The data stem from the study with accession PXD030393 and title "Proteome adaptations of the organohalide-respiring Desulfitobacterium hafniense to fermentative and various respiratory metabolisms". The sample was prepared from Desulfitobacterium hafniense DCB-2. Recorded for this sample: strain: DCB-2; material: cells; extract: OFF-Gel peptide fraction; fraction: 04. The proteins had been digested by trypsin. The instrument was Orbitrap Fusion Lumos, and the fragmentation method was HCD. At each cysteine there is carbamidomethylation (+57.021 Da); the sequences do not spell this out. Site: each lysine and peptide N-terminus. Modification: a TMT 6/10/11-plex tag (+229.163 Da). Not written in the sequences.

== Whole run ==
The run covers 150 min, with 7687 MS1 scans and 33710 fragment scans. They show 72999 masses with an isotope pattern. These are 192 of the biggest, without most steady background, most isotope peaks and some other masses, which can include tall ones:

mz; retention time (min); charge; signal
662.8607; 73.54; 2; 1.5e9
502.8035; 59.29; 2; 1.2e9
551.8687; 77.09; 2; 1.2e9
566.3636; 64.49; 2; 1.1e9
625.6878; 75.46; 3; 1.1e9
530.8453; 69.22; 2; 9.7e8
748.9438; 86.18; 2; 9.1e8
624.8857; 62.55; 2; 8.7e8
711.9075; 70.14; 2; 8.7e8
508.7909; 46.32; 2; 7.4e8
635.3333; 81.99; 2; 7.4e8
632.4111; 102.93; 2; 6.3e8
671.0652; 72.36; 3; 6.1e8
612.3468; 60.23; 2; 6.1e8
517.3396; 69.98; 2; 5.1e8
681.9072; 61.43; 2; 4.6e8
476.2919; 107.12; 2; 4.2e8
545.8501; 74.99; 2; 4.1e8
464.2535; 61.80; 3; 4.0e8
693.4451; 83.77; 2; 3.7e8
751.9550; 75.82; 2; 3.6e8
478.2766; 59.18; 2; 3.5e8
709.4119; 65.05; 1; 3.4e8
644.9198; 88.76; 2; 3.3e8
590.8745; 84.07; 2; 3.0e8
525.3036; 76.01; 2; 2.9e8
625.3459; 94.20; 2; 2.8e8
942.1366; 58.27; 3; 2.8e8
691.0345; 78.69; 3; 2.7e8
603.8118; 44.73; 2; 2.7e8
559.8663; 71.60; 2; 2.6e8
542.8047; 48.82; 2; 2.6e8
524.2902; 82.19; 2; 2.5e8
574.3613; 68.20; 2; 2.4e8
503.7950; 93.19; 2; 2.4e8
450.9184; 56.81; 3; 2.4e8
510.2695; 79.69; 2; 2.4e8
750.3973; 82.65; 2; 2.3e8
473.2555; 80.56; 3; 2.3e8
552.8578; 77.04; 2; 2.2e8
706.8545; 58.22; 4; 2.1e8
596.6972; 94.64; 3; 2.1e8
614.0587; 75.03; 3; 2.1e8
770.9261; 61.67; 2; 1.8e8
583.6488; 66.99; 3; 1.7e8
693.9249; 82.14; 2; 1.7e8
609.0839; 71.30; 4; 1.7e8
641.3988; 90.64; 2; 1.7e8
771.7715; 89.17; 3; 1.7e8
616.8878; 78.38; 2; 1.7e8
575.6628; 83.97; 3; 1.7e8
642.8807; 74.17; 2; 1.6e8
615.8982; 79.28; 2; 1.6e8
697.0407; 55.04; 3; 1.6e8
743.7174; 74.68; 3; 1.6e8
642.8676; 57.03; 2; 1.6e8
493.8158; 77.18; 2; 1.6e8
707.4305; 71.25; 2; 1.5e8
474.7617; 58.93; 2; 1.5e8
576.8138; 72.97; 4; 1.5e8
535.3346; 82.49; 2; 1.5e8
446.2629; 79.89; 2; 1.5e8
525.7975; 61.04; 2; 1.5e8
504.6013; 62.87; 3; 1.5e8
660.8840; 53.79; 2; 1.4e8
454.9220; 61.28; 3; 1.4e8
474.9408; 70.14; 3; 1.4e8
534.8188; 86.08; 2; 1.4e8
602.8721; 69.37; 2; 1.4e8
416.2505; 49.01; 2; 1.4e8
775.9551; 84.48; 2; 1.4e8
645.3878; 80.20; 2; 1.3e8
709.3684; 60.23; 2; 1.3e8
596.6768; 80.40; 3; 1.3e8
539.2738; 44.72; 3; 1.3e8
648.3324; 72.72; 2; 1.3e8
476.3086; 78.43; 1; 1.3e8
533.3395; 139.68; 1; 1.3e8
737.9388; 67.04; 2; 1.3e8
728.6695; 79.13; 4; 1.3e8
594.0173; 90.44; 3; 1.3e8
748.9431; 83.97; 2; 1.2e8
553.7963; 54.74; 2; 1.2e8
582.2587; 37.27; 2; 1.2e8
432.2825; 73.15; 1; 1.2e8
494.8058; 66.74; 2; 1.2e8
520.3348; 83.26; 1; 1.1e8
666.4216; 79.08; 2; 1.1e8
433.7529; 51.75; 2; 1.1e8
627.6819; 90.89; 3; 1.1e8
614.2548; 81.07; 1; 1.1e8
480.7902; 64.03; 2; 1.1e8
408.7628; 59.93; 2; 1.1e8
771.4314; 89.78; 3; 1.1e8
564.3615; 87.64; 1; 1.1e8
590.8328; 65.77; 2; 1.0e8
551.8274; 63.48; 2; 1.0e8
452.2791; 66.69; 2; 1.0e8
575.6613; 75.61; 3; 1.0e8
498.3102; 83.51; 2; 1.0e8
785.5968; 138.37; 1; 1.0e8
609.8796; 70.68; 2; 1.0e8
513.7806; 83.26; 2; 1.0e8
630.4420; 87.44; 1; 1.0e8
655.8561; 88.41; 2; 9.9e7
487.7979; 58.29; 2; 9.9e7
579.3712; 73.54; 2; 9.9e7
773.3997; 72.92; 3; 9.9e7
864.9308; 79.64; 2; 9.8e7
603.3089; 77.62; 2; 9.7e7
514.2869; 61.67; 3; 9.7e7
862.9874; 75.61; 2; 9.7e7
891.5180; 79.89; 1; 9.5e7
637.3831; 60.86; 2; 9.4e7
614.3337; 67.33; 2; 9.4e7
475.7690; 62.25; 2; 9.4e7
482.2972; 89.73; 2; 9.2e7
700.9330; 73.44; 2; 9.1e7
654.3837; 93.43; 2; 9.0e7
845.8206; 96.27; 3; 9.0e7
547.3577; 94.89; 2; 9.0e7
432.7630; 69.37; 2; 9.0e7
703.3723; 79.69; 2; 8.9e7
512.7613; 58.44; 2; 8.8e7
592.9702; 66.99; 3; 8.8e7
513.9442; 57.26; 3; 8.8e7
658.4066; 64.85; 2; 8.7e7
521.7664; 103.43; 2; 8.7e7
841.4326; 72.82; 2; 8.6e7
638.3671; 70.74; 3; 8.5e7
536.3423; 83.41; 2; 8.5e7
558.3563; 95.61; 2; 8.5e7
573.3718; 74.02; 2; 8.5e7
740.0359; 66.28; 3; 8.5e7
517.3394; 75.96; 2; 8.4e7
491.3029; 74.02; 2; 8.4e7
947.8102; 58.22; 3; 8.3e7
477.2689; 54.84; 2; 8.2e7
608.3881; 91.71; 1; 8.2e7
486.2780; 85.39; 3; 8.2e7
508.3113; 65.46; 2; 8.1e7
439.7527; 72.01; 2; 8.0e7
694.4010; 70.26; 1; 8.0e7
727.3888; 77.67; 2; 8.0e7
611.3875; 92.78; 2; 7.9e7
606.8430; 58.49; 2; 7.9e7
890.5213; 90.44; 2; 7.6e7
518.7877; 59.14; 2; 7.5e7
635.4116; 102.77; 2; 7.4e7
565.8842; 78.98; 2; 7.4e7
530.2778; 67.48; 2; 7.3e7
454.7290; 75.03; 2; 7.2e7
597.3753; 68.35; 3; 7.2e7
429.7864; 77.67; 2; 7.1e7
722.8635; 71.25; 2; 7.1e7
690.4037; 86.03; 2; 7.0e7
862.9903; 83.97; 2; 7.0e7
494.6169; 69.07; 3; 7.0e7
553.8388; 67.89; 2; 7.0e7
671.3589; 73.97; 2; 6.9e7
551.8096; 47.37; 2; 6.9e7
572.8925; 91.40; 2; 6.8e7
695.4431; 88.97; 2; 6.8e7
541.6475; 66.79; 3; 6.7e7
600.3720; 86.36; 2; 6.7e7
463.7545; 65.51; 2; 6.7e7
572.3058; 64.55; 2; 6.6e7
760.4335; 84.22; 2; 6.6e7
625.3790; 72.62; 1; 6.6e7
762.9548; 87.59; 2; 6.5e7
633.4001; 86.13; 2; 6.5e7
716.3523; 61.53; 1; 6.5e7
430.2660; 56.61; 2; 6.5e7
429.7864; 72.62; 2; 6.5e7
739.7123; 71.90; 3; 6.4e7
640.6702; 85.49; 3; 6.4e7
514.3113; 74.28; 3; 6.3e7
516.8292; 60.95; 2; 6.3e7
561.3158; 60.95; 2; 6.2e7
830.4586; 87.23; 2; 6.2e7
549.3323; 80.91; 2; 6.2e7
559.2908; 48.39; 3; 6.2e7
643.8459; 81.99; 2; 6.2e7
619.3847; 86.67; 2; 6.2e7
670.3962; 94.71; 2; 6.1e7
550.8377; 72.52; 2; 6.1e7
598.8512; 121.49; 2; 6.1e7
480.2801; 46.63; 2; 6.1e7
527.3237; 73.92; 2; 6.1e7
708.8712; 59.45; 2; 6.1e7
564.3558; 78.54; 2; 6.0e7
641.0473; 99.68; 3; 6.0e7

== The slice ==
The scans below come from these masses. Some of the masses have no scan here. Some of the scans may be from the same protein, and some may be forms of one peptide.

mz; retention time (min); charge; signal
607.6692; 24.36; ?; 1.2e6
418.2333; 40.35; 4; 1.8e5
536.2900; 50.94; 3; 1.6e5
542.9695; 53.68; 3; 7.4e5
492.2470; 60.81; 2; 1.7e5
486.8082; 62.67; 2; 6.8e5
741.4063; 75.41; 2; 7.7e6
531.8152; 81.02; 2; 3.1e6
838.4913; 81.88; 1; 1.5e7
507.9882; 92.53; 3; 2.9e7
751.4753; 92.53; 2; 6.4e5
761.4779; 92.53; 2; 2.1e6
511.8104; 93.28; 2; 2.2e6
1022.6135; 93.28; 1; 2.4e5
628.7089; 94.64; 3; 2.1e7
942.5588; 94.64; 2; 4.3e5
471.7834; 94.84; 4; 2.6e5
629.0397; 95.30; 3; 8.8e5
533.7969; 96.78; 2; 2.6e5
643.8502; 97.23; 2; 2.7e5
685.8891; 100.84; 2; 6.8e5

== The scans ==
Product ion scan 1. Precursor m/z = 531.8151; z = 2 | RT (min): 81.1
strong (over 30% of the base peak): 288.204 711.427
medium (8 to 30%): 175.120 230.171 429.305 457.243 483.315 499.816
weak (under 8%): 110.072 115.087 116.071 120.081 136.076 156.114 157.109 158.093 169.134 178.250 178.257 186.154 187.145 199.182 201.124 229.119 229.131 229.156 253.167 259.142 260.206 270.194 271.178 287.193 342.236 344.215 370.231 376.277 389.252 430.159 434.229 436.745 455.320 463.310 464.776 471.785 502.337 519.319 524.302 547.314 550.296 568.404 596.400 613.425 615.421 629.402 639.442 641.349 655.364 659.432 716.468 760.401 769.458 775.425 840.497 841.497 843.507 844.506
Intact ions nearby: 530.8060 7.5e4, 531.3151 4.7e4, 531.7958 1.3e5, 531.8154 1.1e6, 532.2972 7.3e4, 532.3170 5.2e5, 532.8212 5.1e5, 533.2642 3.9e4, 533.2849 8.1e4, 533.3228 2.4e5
Labelled peaks: y1 +R at 175.120; y2 +L at 288.204; y5 +ILD at 629.402; b1 +G at 287.193; b2 +M[Oxidation] at 434.229; b3 +I at 547.314; b5 +LD at 775.425; y1-H2O at 157.109; y1-NH3 at 158.093; y2-H2O at 270.194; y2-NH3 at 271.178; b2-CH4SO at 370.231; b3-CH4SO at 483.315; b4-CH4SO at 596.400; b5-CH4SO at 711.427; a3 at 519.319; p-CH4SO^2 at 499.816; tag ion at 230.171
Best candidate: GM[Oxidation]ILDLR
Probability correct: 99%
From: Carboxyl-terminal protease (Dhaf_4739, B8FYY2)

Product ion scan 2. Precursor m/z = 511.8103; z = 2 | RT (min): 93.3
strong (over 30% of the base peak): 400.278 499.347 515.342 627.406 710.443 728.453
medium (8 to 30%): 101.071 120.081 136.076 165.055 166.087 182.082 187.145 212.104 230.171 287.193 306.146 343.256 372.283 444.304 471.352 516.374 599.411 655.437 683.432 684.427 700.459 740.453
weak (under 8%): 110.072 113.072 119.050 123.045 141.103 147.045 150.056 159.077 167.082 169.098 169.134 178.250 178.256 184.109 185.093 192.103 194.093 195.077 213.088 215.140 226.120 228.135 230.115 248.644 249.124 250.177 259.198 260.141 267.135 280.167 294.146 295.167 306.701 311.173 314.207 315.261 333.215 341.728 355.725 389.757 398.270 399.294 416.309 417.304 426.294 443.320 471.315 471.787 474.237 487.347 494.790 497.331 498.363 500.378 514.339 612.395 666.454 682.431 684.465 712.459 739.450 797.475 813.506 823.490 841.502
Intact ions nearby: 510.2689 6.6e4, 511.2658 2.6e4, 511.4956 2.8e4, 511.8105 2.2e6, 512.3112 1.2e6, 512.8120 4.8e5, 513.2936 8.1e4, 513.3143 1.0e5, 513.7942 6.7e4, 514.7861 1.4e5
Labelled peaks: y1 +Y at 182.082; y2 +I at 295.167; b1 +G at 287.193; b2 +I at 400.278; b3 +V at 499.347; b4 +Q at 627.406; b5 +T at 728.453; b5-H2O at 710.443; a1 at 259.198; a2 at 372.283; a3 at 471.352; a4 at 599.411; a5 at 700.459; internal TI-CO at 187.145; internal QT-H2O at 212.104; internal TI at 215.140; internal VQ at 228.135; internal QT at 230.115; imm(Q) at 101.071; imm(Y) at 136.076; tag ion at 230.171
Best candidate: GIVQTIY
Probability correct: 98%
From: Carboxyl-terminal protease (Dhaf_4739, B8FYY2)

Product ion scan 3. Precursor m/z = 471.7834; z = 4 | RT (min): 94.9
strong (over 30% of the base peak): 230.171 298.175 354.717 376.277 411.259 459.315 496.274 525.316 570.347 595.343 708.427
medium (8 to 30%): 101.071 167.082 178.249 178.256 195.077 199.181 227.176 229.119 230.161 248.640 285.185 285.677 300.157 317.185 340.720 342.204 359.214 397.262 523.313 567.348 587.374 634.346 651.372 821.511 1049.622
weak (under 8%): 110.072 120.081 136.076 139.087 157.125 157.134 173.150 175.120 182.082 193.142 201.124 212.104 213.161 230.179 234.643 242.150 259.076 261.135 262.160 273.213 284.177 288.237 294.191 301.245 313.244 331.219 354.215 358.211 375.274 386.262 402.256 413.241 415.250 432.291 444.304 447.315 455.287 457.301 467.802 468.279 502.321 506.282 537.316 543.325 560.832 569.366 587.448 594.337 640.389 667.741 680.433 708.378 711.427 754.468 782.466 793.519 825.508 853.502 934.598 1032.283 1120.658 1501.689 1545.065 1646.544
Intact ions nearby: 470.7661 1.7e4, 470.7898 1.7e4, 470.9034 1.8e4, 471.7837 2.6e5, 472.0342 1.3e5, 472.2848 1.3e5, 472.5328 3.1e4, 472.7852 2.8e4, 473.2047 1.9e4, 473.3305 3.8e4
Labelled peaks: y1 +K at 376.277; y2 +M[Oxidation] at 523.313; y2^2 at 262.160; y3 +Q at 651.372; b1 +E at 359.214; b2 +H at 496.274; b2^2 at 248.640; b3 +V at 595.343; b3^2 at 298.175; b4 +L at 708.427; b4^2 at 354.717; b5 +I at 821.511; b5^2 at 411.259; b6 +L at 934.598; b6^2 at 467.802; b7 +D at 1049.622; b7^2 at 525.316; b8 +A at 1120.658; b8^2 at 560.832; y2-CH4SO at 459.315; y2-NH3 at 506.282; y2-CH4SO^2 at 230.161; y3-CH4SO at 587.374; y3-NH3 at 634.346; b5-H2O^2 at 402.256; a1 at 331.219; a2 at 468.279; a3 at 567.348; a4 at 680.433; a5 at 793.519; internal LI-CO at 199.181; internal LD-CO at 201.124; internal VL at 213.161; internal LI at 227.176; internal LD at 229.119; internal IQ at 242.150; internal LDA at 300.157; internal ILD at 342.204; internal ILDA at 413.241; internal LILD at 455.287; imm(Q) at 101.071; imm(H) at 110.072; tag ion at 230.171
Best candidate: EHVLILDAIQM[Oxidation]K
Probability correct: 99%
From: GntR domain protein (Dhaf_3405, B8FPJ1)

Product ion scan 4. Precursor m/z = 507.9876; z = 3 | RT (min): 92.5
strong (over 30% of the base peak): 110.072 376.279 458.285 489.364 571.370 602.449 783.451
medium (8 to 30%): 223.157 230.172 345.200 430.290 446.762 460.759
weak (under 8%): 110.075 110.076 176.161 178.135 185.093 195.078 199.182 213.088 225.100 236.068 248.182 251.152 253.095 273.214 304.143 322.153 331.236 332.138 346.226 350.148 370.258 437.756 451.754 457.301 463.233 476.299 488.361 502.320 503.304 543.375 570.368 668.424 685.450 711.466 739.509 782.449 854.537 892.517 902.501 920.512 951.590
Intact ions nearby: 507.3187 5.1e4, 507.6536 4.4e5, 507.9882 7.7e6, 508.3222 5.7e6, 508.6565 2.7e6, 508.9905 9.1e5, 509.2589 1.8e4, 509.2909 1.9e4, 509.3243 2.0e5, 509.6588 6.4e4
Labelled peaks: y1 +K at 376.279; y2 +L at 489.364; y3 +I at 602.449; y4 +H at 739.509; y4^2 at 370.258; y5 +D at 854.537; y6 +P at 951.590; y6^2 at 476.299; b1 +D at 345.200; b2 +L at 458.285; b3 +L at 571.370; b4 +P at 668.424; b5 +D at 783.451; b6 +H at 920.512; b6^2 at 460.759; b6-H2O at 902.501; b6-H2O^2 at 451.754; a2 at 430.290; a3 at 543.375; a6 at 892.517; internal PD-CO at 185.093; internal PD at 213.088; internal HI-CO at 223.157; internal DH-CO at 225.100; internal HI at 251.152; internal DH at 253.095; internal PDH at 350.148; internal LPDH at 463.233; imm(H) at 110.072; tag ion at 230.172
Best candidate: DLLPDHILK
Probability correct: 99%
From: Putative transcriptional regulator, GntR family (Dhaf_3288, B8G2F6)

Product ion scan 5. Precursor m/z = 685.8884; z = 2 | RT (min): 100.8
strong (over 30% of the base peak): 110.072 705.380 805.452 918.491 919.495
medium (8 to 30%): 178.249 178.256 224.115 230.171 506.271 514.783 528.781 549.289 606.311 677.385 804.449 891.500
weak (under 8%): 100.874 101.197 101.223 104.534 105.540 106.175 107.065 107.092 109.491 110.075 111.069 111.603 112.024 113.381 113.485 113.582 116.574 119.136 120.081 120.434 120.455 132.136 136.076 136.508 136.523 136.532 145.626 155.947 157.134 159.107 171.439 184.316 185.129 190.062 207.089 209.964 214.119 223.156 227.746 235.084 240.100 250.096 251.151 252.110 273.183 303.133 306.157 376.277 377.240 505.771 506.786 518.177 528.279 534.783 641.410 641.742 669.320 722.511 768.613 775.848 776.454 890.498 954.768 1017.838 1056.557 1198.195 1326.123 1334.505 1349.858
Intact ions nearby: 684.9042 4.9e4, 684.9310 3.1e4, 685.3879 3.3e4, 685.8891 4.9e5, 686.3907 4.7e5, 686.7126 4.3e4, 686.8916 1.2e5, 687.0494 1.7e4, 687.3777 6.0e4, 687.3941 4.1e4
Labelled peaks: b1 +F at 377.240; b3 +GD at 549.289; b4 +G at 606.311; b5 +V at 705.380; b6 +V at 804.449; b7 +N at 918.491; b8^2 +H at 528.279; y2-H2O at 185.129; y9-H2O at 919.495; a5 at 677.385; a6 at 776.454; a7 at 890.498; internal VN at 214.119; internal HL-CO at 223.156; internal NH-CO at 224.115; internal HL at 251.151; internal NH at 252.110; imm(H) at 110.072; imm(F) at 120.081; tag ion at 230.171
Best candidate: FGDGVVNHLAL
Probability correct: 95%
From: Glyoxalase/bleomycin resistance protein/dioxygenase (Dhaf_1334, B8G272)

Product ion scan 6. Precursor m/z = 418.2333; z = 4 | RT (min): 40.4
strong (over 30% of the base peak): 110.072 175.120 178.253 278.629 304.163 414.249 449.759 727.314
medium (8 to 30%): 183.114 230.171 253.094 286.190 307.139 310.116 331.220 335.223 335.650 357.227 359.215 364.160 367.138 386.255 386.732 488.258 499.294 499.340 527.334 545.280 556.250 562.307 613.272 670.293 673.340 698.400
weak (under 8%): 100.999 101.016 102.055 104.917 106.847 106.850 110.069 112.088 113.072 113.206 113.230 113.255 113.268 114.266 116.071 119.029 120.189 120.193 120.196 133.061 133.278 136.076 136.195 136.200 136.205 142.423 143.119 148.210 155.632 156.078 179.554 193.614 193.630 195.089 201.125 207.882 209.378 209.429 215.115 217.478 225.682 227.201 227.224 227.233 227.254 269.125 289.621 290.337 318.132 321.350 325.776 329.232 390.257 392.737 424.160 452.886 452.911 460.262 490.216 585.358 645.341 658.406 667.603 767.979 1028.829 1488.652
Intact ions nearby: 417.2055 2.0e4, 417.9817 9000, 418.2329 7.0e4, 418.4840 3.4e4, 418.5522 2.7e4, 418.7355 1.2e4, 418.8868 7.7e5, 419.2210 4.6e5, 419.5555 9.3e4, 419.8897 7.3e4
Labelled peaks: y1 +R at 175.120; y3^2 +HK at 335.223; y4^2 +D at 392.737; y5^2 +N at 449.759; y6^2 +V at 499.294; b1 +E at 359.215; b2 +E at 488.258; b3 +G at 545.280; b4 +Q at 673.340; a1 at 331.220; a2 at 460.262; a4 at 645.341; internal NDH at 367.138; imm(E) at 102.055; imm(H) at 110.072; imm(R-NH3) at 112.088; tag ion at 230.171
Best candidate: EEGQVNDHKR
Probability correct: 99%
From: DnaA N-terminal domain-containing protein (Dhaf_1987, B8FRB2)
Looks chimeric with: GAGLGGGHDER, 3+, precursor 418.89. Ions: y2 at 304.163; y4 at 556.250; b5 at 585.358; y5 at 613.272; y6 at 670.293; y7 at 727.314

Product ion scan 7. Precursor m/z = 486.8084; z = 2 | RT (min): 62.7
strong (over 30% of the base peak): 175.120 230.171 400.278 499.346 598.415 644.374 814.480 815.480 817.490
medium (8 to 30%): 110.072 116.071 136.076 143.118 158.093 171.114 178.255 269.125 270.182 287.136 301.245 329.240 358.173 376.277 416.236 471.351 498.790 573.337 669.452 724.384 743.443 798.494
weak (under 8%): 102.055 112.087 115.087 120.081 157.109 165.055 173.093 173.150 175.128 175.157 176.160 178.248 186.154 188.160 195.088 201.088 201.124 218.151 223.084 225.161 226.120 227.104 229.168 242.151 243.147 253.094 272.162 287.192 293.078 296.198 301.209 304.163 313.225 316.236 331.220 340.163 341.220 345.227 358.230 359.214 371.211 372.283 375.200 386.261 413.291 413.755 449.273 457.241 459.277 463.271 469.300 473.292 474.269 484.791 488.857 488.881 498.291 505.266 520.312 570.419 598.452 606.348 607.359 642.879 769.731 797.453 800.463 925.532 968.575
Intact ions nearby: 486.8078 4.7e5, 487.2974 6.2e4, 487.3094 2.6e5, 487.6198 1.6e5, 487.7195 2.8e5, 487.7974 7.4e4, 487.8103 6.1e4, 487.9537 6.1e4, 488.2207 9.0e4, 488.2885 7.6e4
Labelled peaks: y1 +R at 175.120; y2 +E at 304.163; y3 +A at 375.200; y4 +V at 474.269; y5 +V at 573.337; y6 +A at 644.374; b1 +V at 329.240; b2 +A at 400.278; b3 +V at 499.346; b4 +V at 598.415; b5 +A at 669.452; b6 +E at 798.494; y1-H2O at 157.109; y1-NH3 at 158.093; y2-NH3 at 287.136; y3-NH3 at 358.173; y4-NH3 at 457.241; a1 at 301.245; a2 at 372.283; a3 at 471.351; a4 at 570.419; internal AV-CO at 143.118; internal AV at 171.114; internal AE-CO at 173.093; internal AE at 201.088; internal AVV at 270.182; internal AVVA at 341.220; imm(E) at 102.055; imm(R-NH3) at 112.087; tag ion at 230.171
Best candidate: VAVVAER
Probability correct: 99%
From: HAD superfamily (Subfamily IIIA) phosphatase, TIGR01668 (Dhaf_3538, B8FQ95)

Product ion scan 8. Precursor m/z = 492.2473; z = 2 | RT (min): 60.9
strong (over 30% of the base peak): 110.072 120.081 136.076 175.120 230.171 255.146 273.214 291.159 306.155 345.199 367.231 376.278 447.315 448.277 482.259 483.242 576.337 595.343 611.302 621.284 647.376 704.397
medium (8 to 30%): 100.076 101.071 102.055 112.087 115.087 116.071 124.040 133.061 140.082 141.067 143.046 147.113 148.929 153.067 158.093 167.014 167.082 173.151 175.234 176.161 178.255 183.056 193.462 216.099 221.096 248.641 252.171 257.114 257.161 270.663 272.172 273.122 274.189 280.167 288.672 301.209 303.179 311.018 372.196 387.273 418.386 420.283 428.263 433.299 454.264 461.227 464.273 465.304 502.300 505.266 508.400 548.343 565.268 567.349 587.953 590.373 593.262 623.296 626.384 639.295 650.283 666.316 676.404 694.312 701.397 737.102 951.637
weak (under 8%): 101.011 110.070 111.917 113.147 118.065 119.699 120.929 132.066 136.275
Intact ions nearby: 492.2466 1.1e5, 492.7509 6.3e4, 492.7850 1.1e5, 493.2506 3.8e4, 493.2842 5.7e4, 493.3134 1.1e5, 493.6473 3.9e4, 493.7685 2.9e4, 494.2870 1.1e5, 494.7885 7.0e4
Labelled peaks: y1 +N at 133.061; b1 +A at 301.209; b2 +F at 448.277; b3 +Q at 576.337; b4 +A at 647.376; b5 +G at 704.397; y2-CH4SO at 216.099; y3-CH4SO at 273.122; a1 at 273.214; a2 at 420.283; a3 at 548.343; a5 at 676.404; p-H2O^2 at 483.242; imm(Q) at 101.071; imm(F) at 120.081; tag ion at 230.171
Best candidate: AFQAGM[Oxidation]N
Probability correct: 75%
From: HAD superfamily (Subfamily IIIA) phosphatase, TIGR01668 (Dhaf_3538, B8FQ95), if the peptide is right

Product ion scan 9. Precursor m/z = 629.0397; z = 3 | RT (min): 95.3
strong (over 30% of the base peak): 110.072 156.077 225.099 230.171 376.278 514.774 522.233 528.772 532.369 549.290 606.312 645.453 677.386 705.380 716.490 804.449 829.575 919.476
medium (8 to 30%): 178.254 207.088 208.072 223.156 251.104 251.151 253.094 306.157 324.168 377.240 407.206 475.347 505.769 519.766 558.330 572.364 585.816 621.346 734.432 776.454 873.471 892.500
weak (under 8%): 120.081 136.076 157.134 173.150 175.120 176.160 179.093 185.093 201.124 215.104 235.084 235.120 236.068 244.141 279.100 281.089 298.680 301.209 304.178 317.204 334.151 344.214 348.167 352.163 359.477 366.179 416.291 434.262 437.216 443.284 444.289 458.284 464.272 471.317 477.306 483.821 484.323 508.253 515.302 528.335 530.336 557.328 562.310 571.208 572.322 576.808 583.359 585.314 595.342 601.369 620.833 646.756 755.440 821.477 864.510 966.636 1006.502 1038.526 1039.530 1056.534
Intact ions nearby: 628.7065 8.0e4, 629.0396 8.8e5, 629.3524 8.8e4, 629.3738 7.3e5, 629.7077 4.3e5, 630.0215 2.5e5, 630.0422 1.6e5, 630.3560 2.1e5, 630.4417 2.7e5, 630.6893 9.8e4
Relative to scan 5, this peptide measures about 514.34 Da heavier. Shared peaks include scan 5's b1, b3, b4, b5 and b6.
Labelled peaks: y1 +K at 376.278; y2 +V at 475.347; y3 +G at 532.369; y4 +L at 645.453; y5 +A at 716.490; y6 +L at 829.575; y7 +H at 966.636; y7^2 at 483.821; b1 +F at 377.240; b2 +G at 434.262; b3 +D at 549.290; b4 +G at 606.312; b5 +V at 705.380; b6 +V at 804.449; b7 +N[Deamidated] at 919.476; b8 +H at 1056.534; b8^2 at 528.772; b9^2 +L at 585.314; b10^2 +A at 620.833; b8-H2O at 1038.526; b8-H2O^2 at 519.766; a5 at 677.386; a6 at 776.454; internal VN[Deamidated] at 215.104; internal HL-CO at 223.156; internal N[Deamidated]H-CO at 225.099; internal HL at 251.151; internal N[Deamidated]H at 253.094; internal VN[Deamidated]H at 352.163; internal N[Deamidated]HL at 366.179; internal N[Deamidated]HLA at 437.216; imm(H) at 110.072; imm(F) at 120.081; tag ion at 230.171; y7^2 iso1 at 484.323; b9^2 iso1 at 585.816; b8-H2O iso1 at 1039.530
Best candidate: FGDGVVN[Deamidated]HLALGVK
Probability correct: 99%
From: Glyoxalase/bleomycin resistance protein/dioxygenase (Dhaf_1334, B8G272)

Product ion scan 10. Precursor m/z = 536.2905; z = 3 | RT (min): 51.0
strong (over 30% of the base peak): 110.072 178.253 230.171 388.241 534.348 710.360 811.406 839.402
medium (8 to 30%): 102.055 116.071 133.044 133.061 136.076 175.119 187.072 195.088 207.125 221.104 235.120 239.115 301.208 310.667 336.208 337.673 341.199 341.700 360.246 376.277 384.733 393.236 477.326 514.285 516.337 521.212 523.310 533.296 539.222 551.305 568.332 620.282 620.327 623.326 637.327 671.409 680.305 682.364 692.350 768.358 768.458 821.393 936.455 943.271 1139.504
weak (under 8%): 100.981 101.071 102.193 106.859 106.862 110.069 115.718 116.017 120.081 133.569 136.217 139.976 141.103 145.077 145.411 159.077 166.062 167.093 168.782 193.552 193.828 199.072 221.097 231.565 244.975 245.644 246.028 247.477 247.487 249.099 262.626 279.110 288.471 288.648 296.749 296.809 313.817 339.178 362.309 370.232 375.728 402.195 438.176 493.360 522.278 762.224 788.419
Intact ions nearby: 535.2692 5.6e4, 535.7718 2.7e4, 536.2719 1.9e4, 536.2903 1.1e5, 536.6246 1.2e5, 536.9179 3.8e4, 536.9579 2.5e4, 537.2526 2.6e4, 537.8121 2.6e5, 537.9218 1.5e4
Labelled peaks: y1 +K at 376.277; y2 +T at 477.326; y3 +G at 534.348; y4 +H at 671.409; y4^2 at 336.208; y5 +P at 768.458; y5^2 at 384.733; b1 +Y at 393.236; b2 +E at 522.278; b3 +T at 623.326; b4 +S at 710.360; b5 +E at 839.402; b6 +P at 936.455; y3-H2O at 516.337; y5-H2O^2 at 375.728; b4-H2O at 692.350; b5-H2O at 821.393; a4 at 682.364; a5 at 811.406; imm(E) at 102.055; imm(H) at 110.072; imm(Y) at 136.076; tag ion at 230.171
Best candidate: YETSEPHGTK
Probability correct: 99%
From: HAD superfamily (Subfamily IIIA) phosphatase, TIGR01668 (Dhaf_3538, B8FQ95)

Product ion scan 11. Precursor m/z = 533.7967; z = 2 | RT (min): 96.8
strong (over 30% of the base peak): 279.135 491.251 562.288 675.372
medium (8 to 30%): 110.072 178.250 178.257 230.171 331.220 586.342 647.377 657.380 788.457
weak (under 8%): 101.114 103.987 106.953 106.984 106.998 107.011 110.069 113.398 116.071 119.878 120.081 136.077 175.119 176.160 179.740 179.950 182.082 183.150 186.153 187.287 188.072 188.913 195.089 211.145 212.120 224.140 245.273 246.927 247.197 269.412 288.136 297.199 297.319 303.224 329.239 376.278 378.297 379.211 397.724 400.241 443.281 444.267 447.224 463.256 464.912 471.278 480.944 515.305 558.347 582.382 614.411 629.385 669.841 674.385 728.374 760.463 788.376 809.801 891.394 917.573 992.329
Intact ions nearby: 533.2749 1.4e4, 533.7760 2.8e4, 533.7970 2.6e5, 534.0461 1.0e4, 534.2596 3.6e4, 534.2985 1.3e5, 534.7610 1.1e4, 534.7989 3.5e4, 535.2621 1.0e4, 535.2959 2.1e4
Labelled peaks: y1 +Y at 182.082; y2 +P at 279.135; b1 +T at 331.220; b2 +C at 491.251; b3 +A at 562.288; b4 +I at 675.372; b5 +L at 788.457; a1 at 303.224; a2 at 463.256; a4 at 647.377; a5 at 760.463; internal LP-CO at 183.150; internal LP at 211.145; imm(Y) at 136.077; tag ion at 230.171
Best candidate: TCAILPY
Probability correct: 95%
From: Gamma-glutamyl phosphate reductase (proA, B8FUB6)

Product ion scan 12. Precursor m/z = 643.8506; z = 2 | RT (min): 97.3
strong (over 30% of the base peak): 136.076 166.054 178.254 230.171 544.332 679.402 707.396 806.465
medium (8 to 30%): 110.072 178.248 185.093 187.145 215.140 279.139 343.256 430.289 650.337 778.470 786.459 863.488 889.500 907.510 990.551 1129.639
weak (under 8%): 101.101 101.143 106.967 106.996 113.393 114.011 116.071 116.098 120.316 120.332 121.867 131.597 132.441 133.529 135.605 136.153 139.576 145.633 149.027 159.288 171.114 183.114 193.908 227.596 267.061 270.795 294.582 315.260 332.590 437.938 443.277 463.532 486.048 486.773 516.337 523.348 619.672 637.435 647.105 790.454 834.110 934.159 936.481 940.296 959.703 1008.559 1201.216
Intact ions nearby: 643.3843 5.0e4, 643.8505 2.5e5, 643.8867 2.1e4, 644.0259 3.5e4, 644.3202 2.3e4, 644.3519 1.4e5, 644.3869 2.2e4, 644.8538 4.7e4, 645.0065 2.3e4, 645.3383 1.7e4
Labelled peaks: y1 +M[Oxidation] at 166.054; y2 +L at 279.139; b1 +L at 343.256; b2 +S at 430.289; b3 +N at 544.332; b4 +Y at 707.396; b5 +V at 806.465; b6 +T at 907.510; b7 +T at 1008.559; y2-CH4SO at 215.140; b6-H2O at 889.500; b7-H2O at 990.551; a1 at 315.260; a3 at 516.337; a4 at 679.402; a5 at 778.470; imm(Y) at 136.076; tag ion at 230.171
Best candidate: LSNYVTTLM[Oxidation]
Probability correct: 99%
From: Band 7 protein (Dhaf_3314, B8G2I2)

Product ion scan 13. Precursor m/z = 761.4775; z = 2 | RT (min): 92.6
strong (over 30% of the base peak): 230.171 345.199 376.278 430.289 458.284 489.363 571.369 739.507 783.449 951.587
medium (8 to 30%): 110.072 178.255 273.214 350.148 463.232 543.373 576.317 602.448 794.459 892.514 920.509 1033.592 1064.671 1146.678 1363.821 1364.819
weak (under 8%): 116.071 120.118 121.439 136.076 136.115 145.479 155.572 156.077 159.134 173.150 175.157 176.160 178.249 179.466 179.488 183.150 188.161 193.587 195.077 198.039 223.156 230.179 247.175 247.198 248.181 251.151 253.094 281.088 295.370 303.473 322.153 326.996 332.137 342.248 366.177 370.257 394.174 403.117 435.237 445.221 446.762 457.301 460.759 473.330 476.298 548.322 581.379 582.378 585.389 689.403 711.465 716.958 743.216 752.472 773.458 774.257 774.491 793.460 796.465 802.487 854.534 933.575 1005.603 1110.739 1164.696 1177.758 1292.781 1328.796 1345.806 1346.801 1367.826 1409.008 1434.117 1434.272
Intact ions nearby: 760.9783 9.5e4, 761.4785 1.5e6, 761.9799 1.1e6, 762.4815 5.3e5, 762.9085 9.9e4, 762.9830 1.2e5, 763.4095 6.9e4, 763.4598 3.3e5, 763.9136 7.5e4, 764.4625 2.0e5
The same neutral mass as scan 4, in a different charge state and at about the same time. Recurring here: that scan's y1, y2, y3, y4, y4^2, y5, y6 and y6^2.
Labelled peaks: y1 +K at 376.278; y2 +L at 489.363; y3 +I at 602.448; y4 +H at 739.507; y4^2 at 370.257; y5 +D at 854.534; y6 +P at 951.587; y6^2 at 476.298; y7 +L at 1064.671; y8 +L at 1177.758; b1 +D at 345.199; b2 +L at 458.284; b3 +L at 571.369; b5 +PD at 783.449; b6 +H at 920.509; b6^2 at 460.759; b7 +I at 1033.592; b8 +L at 1146.678; y6-H2O at 933.575; a2 at 430.289; a3 at 543.373; a6 at 892.514; a7 at 1005.603; p-H2O^2 at 752.472; internal HI-CO at 223.156; internal HI at 251.151; internal DH at 253.094; internal PDH at 350.148; internal DHI at 366.177; internal LPDH at 463.232; internal PDHIL at 576.317; imm(H) at 110.072; tag ion at 230.171
Best candidate: DLLPDHILK
Probability correct: 99%
From: Putative transcriptional regulator, GntR family (Dhaf_3288, B8G2F6)

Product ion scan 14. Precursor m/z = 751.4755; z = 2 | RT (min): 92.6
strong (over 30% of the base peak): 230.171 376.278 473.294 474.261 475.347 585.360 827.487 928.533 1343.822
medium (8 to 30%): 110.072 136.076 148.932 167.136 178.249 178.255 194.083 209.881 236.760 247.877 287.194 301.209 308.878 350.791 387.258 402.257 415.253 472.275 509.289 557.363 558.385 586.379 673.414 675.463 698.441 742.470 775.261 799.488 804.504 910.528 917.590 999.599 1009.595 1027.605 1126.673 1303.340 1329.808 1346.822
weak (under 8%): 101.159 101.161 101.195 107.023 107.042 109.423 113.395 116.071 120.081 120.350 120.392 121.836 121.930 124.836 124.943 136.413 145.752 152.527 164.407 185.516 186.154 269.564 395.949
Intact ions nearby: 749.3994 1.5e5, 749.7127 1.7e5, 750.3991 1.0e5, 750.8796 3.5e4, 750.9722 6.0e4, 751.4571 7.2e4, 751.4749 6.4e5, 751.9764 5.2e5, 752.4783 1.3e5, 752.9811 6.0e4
Labelled peaks: y1 +K at 376.278; y2 +V at 475.347; y4 +TV at 675.463; y5 +E at 804.504; y6 +I at 917.590; b1 +G at 287.194; b3 +GA at 415.253; b4 +G at 472.275; b5 +L at 585.360; b6 +I at 698.441; b7 +E at 827.487; b8 +T at 928.533; b9 +V at 1027.605; b10 +V at 1126.673; b8-H2O at 910.528; b9-H2O at 1009.595; a3 at 387.258; a5 at 557.363; a7 at 799.488; p-H2O^2 at 742.470; tag ion at 230.171
Best candidate: GGAGLIETVVK
Probability correct: 99%
From: Gamma-glutamyl phosphate reductase (proA, B8FUB6)

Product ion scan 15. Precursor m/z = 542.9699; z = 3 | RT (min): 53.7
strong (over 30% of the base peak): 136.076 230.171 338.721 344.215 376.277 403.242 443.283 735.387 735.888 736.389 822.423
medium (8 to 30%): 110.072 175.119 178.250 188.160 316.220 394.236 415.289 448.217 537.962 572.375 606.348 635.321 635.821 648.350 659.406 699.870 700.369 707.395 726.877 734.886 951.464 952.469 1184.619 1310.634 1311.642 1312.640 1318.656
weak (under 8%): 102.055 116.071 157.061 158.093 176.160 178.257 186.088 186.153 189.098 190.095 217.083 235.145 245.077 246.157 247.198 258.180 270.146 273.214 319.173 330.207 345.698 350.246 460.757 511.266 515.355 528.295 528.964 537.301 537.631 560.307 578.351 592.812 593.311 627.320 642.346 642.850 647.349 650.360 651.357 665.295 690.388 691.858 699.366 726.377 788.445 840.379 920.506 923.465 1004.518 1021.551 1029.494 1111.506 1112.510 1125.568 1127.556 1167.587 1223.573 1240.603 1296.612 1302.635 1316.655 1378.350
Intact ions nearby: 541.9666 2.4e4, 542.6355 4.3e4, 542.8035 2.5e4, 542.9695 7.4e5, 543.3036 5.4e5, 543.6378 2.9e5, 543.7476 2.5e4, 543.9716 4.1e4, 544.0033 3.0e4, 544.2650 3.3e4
Labelled peaks: y1 +K at 376.277; y4^2 +SGR at 338.721; y5^2 +E at 403.242; y6 +D at 920.506; y6^2 at 460.757; y7 +T at 1021.551; y8 +Y at 1184.619; y8^2 at 592.812; y9^2 +V at 642.346; b1 +N at 344.215; b2 +V at 443.283; b3 +Y at 606.348; b4 +T at 707.395; b5 +D at 822.423; b6 +E at 951.464; y2-NH3 at 515.355; y2-NH3^2 at 258.180; y3-NH3 at 572.375; y4-NH3 at 659.406; y4-NH3^2 at 330.207; y5-NH3 at 788.445; y5-H2O^2 at 394.236; y7-NH3 at 1004.518; y8-NH3 at 1167.587; a1 at 316.220; a2 at 415.289; a3 at 578.351; a6 at 923.465; internal TD at 217.083; internal DE at 245.077; imm(E) at 102.055; imm(Y) at 136.076; tag ion at 230.171; y8^2 iso1 at 593.311; y9^2 iso1 at 642.850; b6 iso1 at 952.469
Best candidate: NVYTDESGRK
Probability correct: 99%
From: Band 7 protein (Dhaf_3314, B8G2I2)

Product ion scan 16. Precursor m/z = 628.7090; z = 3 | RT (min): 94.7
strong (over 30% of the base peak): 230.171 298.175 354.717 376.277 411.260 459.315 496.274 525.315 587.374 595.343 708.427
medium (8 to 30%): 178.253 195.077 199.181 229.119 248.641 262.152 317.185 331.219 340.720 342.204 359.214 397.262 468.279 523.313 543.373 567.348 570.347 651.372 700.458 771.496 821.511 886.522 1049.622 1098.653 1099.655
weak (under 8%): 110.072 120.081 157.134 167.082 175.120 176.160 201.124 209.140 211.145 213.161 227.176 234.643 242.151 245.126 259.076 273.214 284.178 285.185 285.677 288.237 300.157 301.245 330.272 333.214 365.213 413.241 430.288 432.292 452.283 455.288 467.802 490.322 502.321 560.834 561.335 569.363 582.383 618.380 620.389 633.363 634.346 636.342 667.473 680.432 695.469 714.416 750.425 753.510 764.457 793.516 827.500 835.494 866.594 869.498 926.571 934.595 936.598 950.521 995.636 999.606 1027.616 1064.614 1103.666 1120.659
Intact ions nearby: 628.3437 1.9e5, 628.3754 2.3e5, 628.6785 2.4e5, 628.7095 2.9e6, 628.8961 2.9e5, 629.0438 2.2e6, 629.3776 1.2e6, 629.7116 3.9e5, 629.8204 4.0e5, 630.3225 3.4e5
Same neutral mass as scan 3, in a different charge state and at about the same time. The peaks in common include that scan's b6^2, b7, b7^2, b8, b8^2, y1, y2 and y3.
Labelled peaks: y1 +K at 376.277; y2 +M[Oxidation] at 523.313; y3 +Q at 651.372; y4 +I at 764.457; y5 +A at 835.494; y6 +D at 950.521; b1 +E at 359.214; b2 +H at 496.274; b2^2 at 248.641; b3 +V at 595.343; b3^2 at 298.175; b4 +L at 708.427; b4^2 at 354.717; b5 +I at 821.511; b5^2 at 411.260; b6 +L at 934.595; b6^2 at 467.802; b7 +D at 1049.622; b7^2 at 525.315; b8 +A at 1120.659; b8^2 at 560.834; y2-CH4SO at 459.315; y3-CH4SO at 587.374; y3-H2O at 633.363; y3-NH3 at 634.346; y4-CH4SO at 700.458; y5-CH4SO at 771.496; y6-CH4SO at 886.522; y7-CH4SO at 999.606; a1 at 331.219; a2 at 468.279; a3 at 567.348; a4 at 680.432; a5 at 793.516; internal LI-CO at 199.181; internal LD-CO at 201.124; internal VL at 213.161; internal LI at 227.176; internal LD at 229.119; internal IQ at 242.151; internal LDA at 300.157; internal ILD at 342.204; internal ILDA at 413.241; internal LILD at 455.288; imm(H) at 110.072; tag ion at 230.171; b8^2 iso1 at 561.335
Best candidate: EHVLILDAIQM[Oxidation]K
Probability correct: 99%
From: GntR domain protein (Dhaf_3405, B8FPJ1)
Looks chimeric with: TVLPLIESR, 2+, precursor 628.90. Ions: y1 at 175.120; y2 at 262.152; b2 at 430.288; b3 at 543.373; y6 at 714.416; b5 at 753.510; y7 at 827.500; b6 at 866.594; y8 at 926.571; b7 at 995.636

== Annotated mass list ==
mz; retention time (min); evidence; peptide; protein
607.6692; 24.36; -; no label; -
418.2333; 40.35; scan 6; EEGQVNDHKR; DnaA N-terminal domain-containing protein (B8FRB2)
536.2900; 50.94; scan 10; YETSEPHGTK; HAD superfamily (Subfamily IIIA) phosphatase, TIGR01668 (B8FQ95)
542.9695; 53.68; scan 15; NVYTDESGRK; Band 7 protein (B8G2I2)
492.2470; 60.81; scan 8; AFQAGM[Oxidation]N (uncertain); HAD superfamily (Subfamily IIIA) phosphatase, TIGR01668 (B8FQ95), if the peptide is right
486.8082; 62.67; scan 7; VAVVAER; HAD superfamily (Subfamily IIIA) phosphatase, TIGR01668 (B8FQ95)
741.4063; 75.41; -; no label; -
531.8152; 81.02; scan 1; GM[Oxidation]ILDLR; Carboxyl-terminal protease (B8FYY2)
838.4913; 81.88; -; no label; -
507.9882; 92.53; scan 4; DLLPDHILK; Putative transcriptional regulator, GntR family (B8G2F6)
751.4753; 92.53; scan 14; GGAGLIETVVK; proA
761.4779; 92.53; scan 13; DLLPDHILK; Putative transcriptional regulator, GntR family (B8G2F6)
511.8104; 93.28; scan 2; GIVQTIY; Carboxyl-terminal protease (B8FYY2)
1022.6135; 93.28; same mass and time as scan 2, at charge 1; GIVQTIY; Carboxyl-terminal protease (B8FYY2)
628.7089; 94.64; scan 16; EHVLILDAIQM[Oxidation]K; GntR domain protein (B8FPJ1)
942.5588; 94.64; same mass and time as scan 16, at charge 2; EHVLILDAIQM[Oxidation]K; GntR domain protein (B8FPJ1)
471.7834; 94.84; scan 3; EHVLILDAIQM[Oxidation]K; GntR domain protein (B8FPJ1)
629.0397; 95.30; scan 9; FGDGVVN[Deamidated]HLALGVK; Glyoxalase/bleomycin resistance protein/dioxygenase (B8G272)
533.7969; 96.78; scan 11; TCAILPY; proA
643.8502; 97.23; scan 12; LSNYVTTLM[Oxidation]; Band 7 protein (B8G2I2)
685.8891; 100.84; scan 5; FGDGVVNHLAL; Glyoxalase/bleomycin resistance protein/dioxygenase (B8G272)

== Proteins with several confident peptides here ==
- Scans 1 and 2: 2 peptides of Carboxyl-terminal protease (Dhaf_4739, B8FYY2). These scans cover residues 233-239 and 322-328 of its 395 residues.
- Scans 5 and 9: 2 peptides of Glyoxalase/bleomycin resistance protein/dioxygenase (Dhaf_1334, B8G272). These scans cover residues 67-80 of its 126 residues.
- Scans 7 and 10: 2 peptides of HAD superfamily (Subfamily IIIA) phosphatase, TIGR01668 (Dhaf_3538, B8FQ95). These scans cover residues 76-82 and 165-174 of its 176 residues. Scan 8 may belong here too.
- Scans 11 and 14: 2 peptides of Gamma-glutamyl phosphate reductase (proA, B8FUB6). These scans cover residues 205-215 and 294-300 of its 417 residues.
- Scans 12 and 15: 2 peptides of Band 7 protein (Dhaf_3314, B8G2I2). These scans cover residues 46-55 and 448-456 of its 495 residues.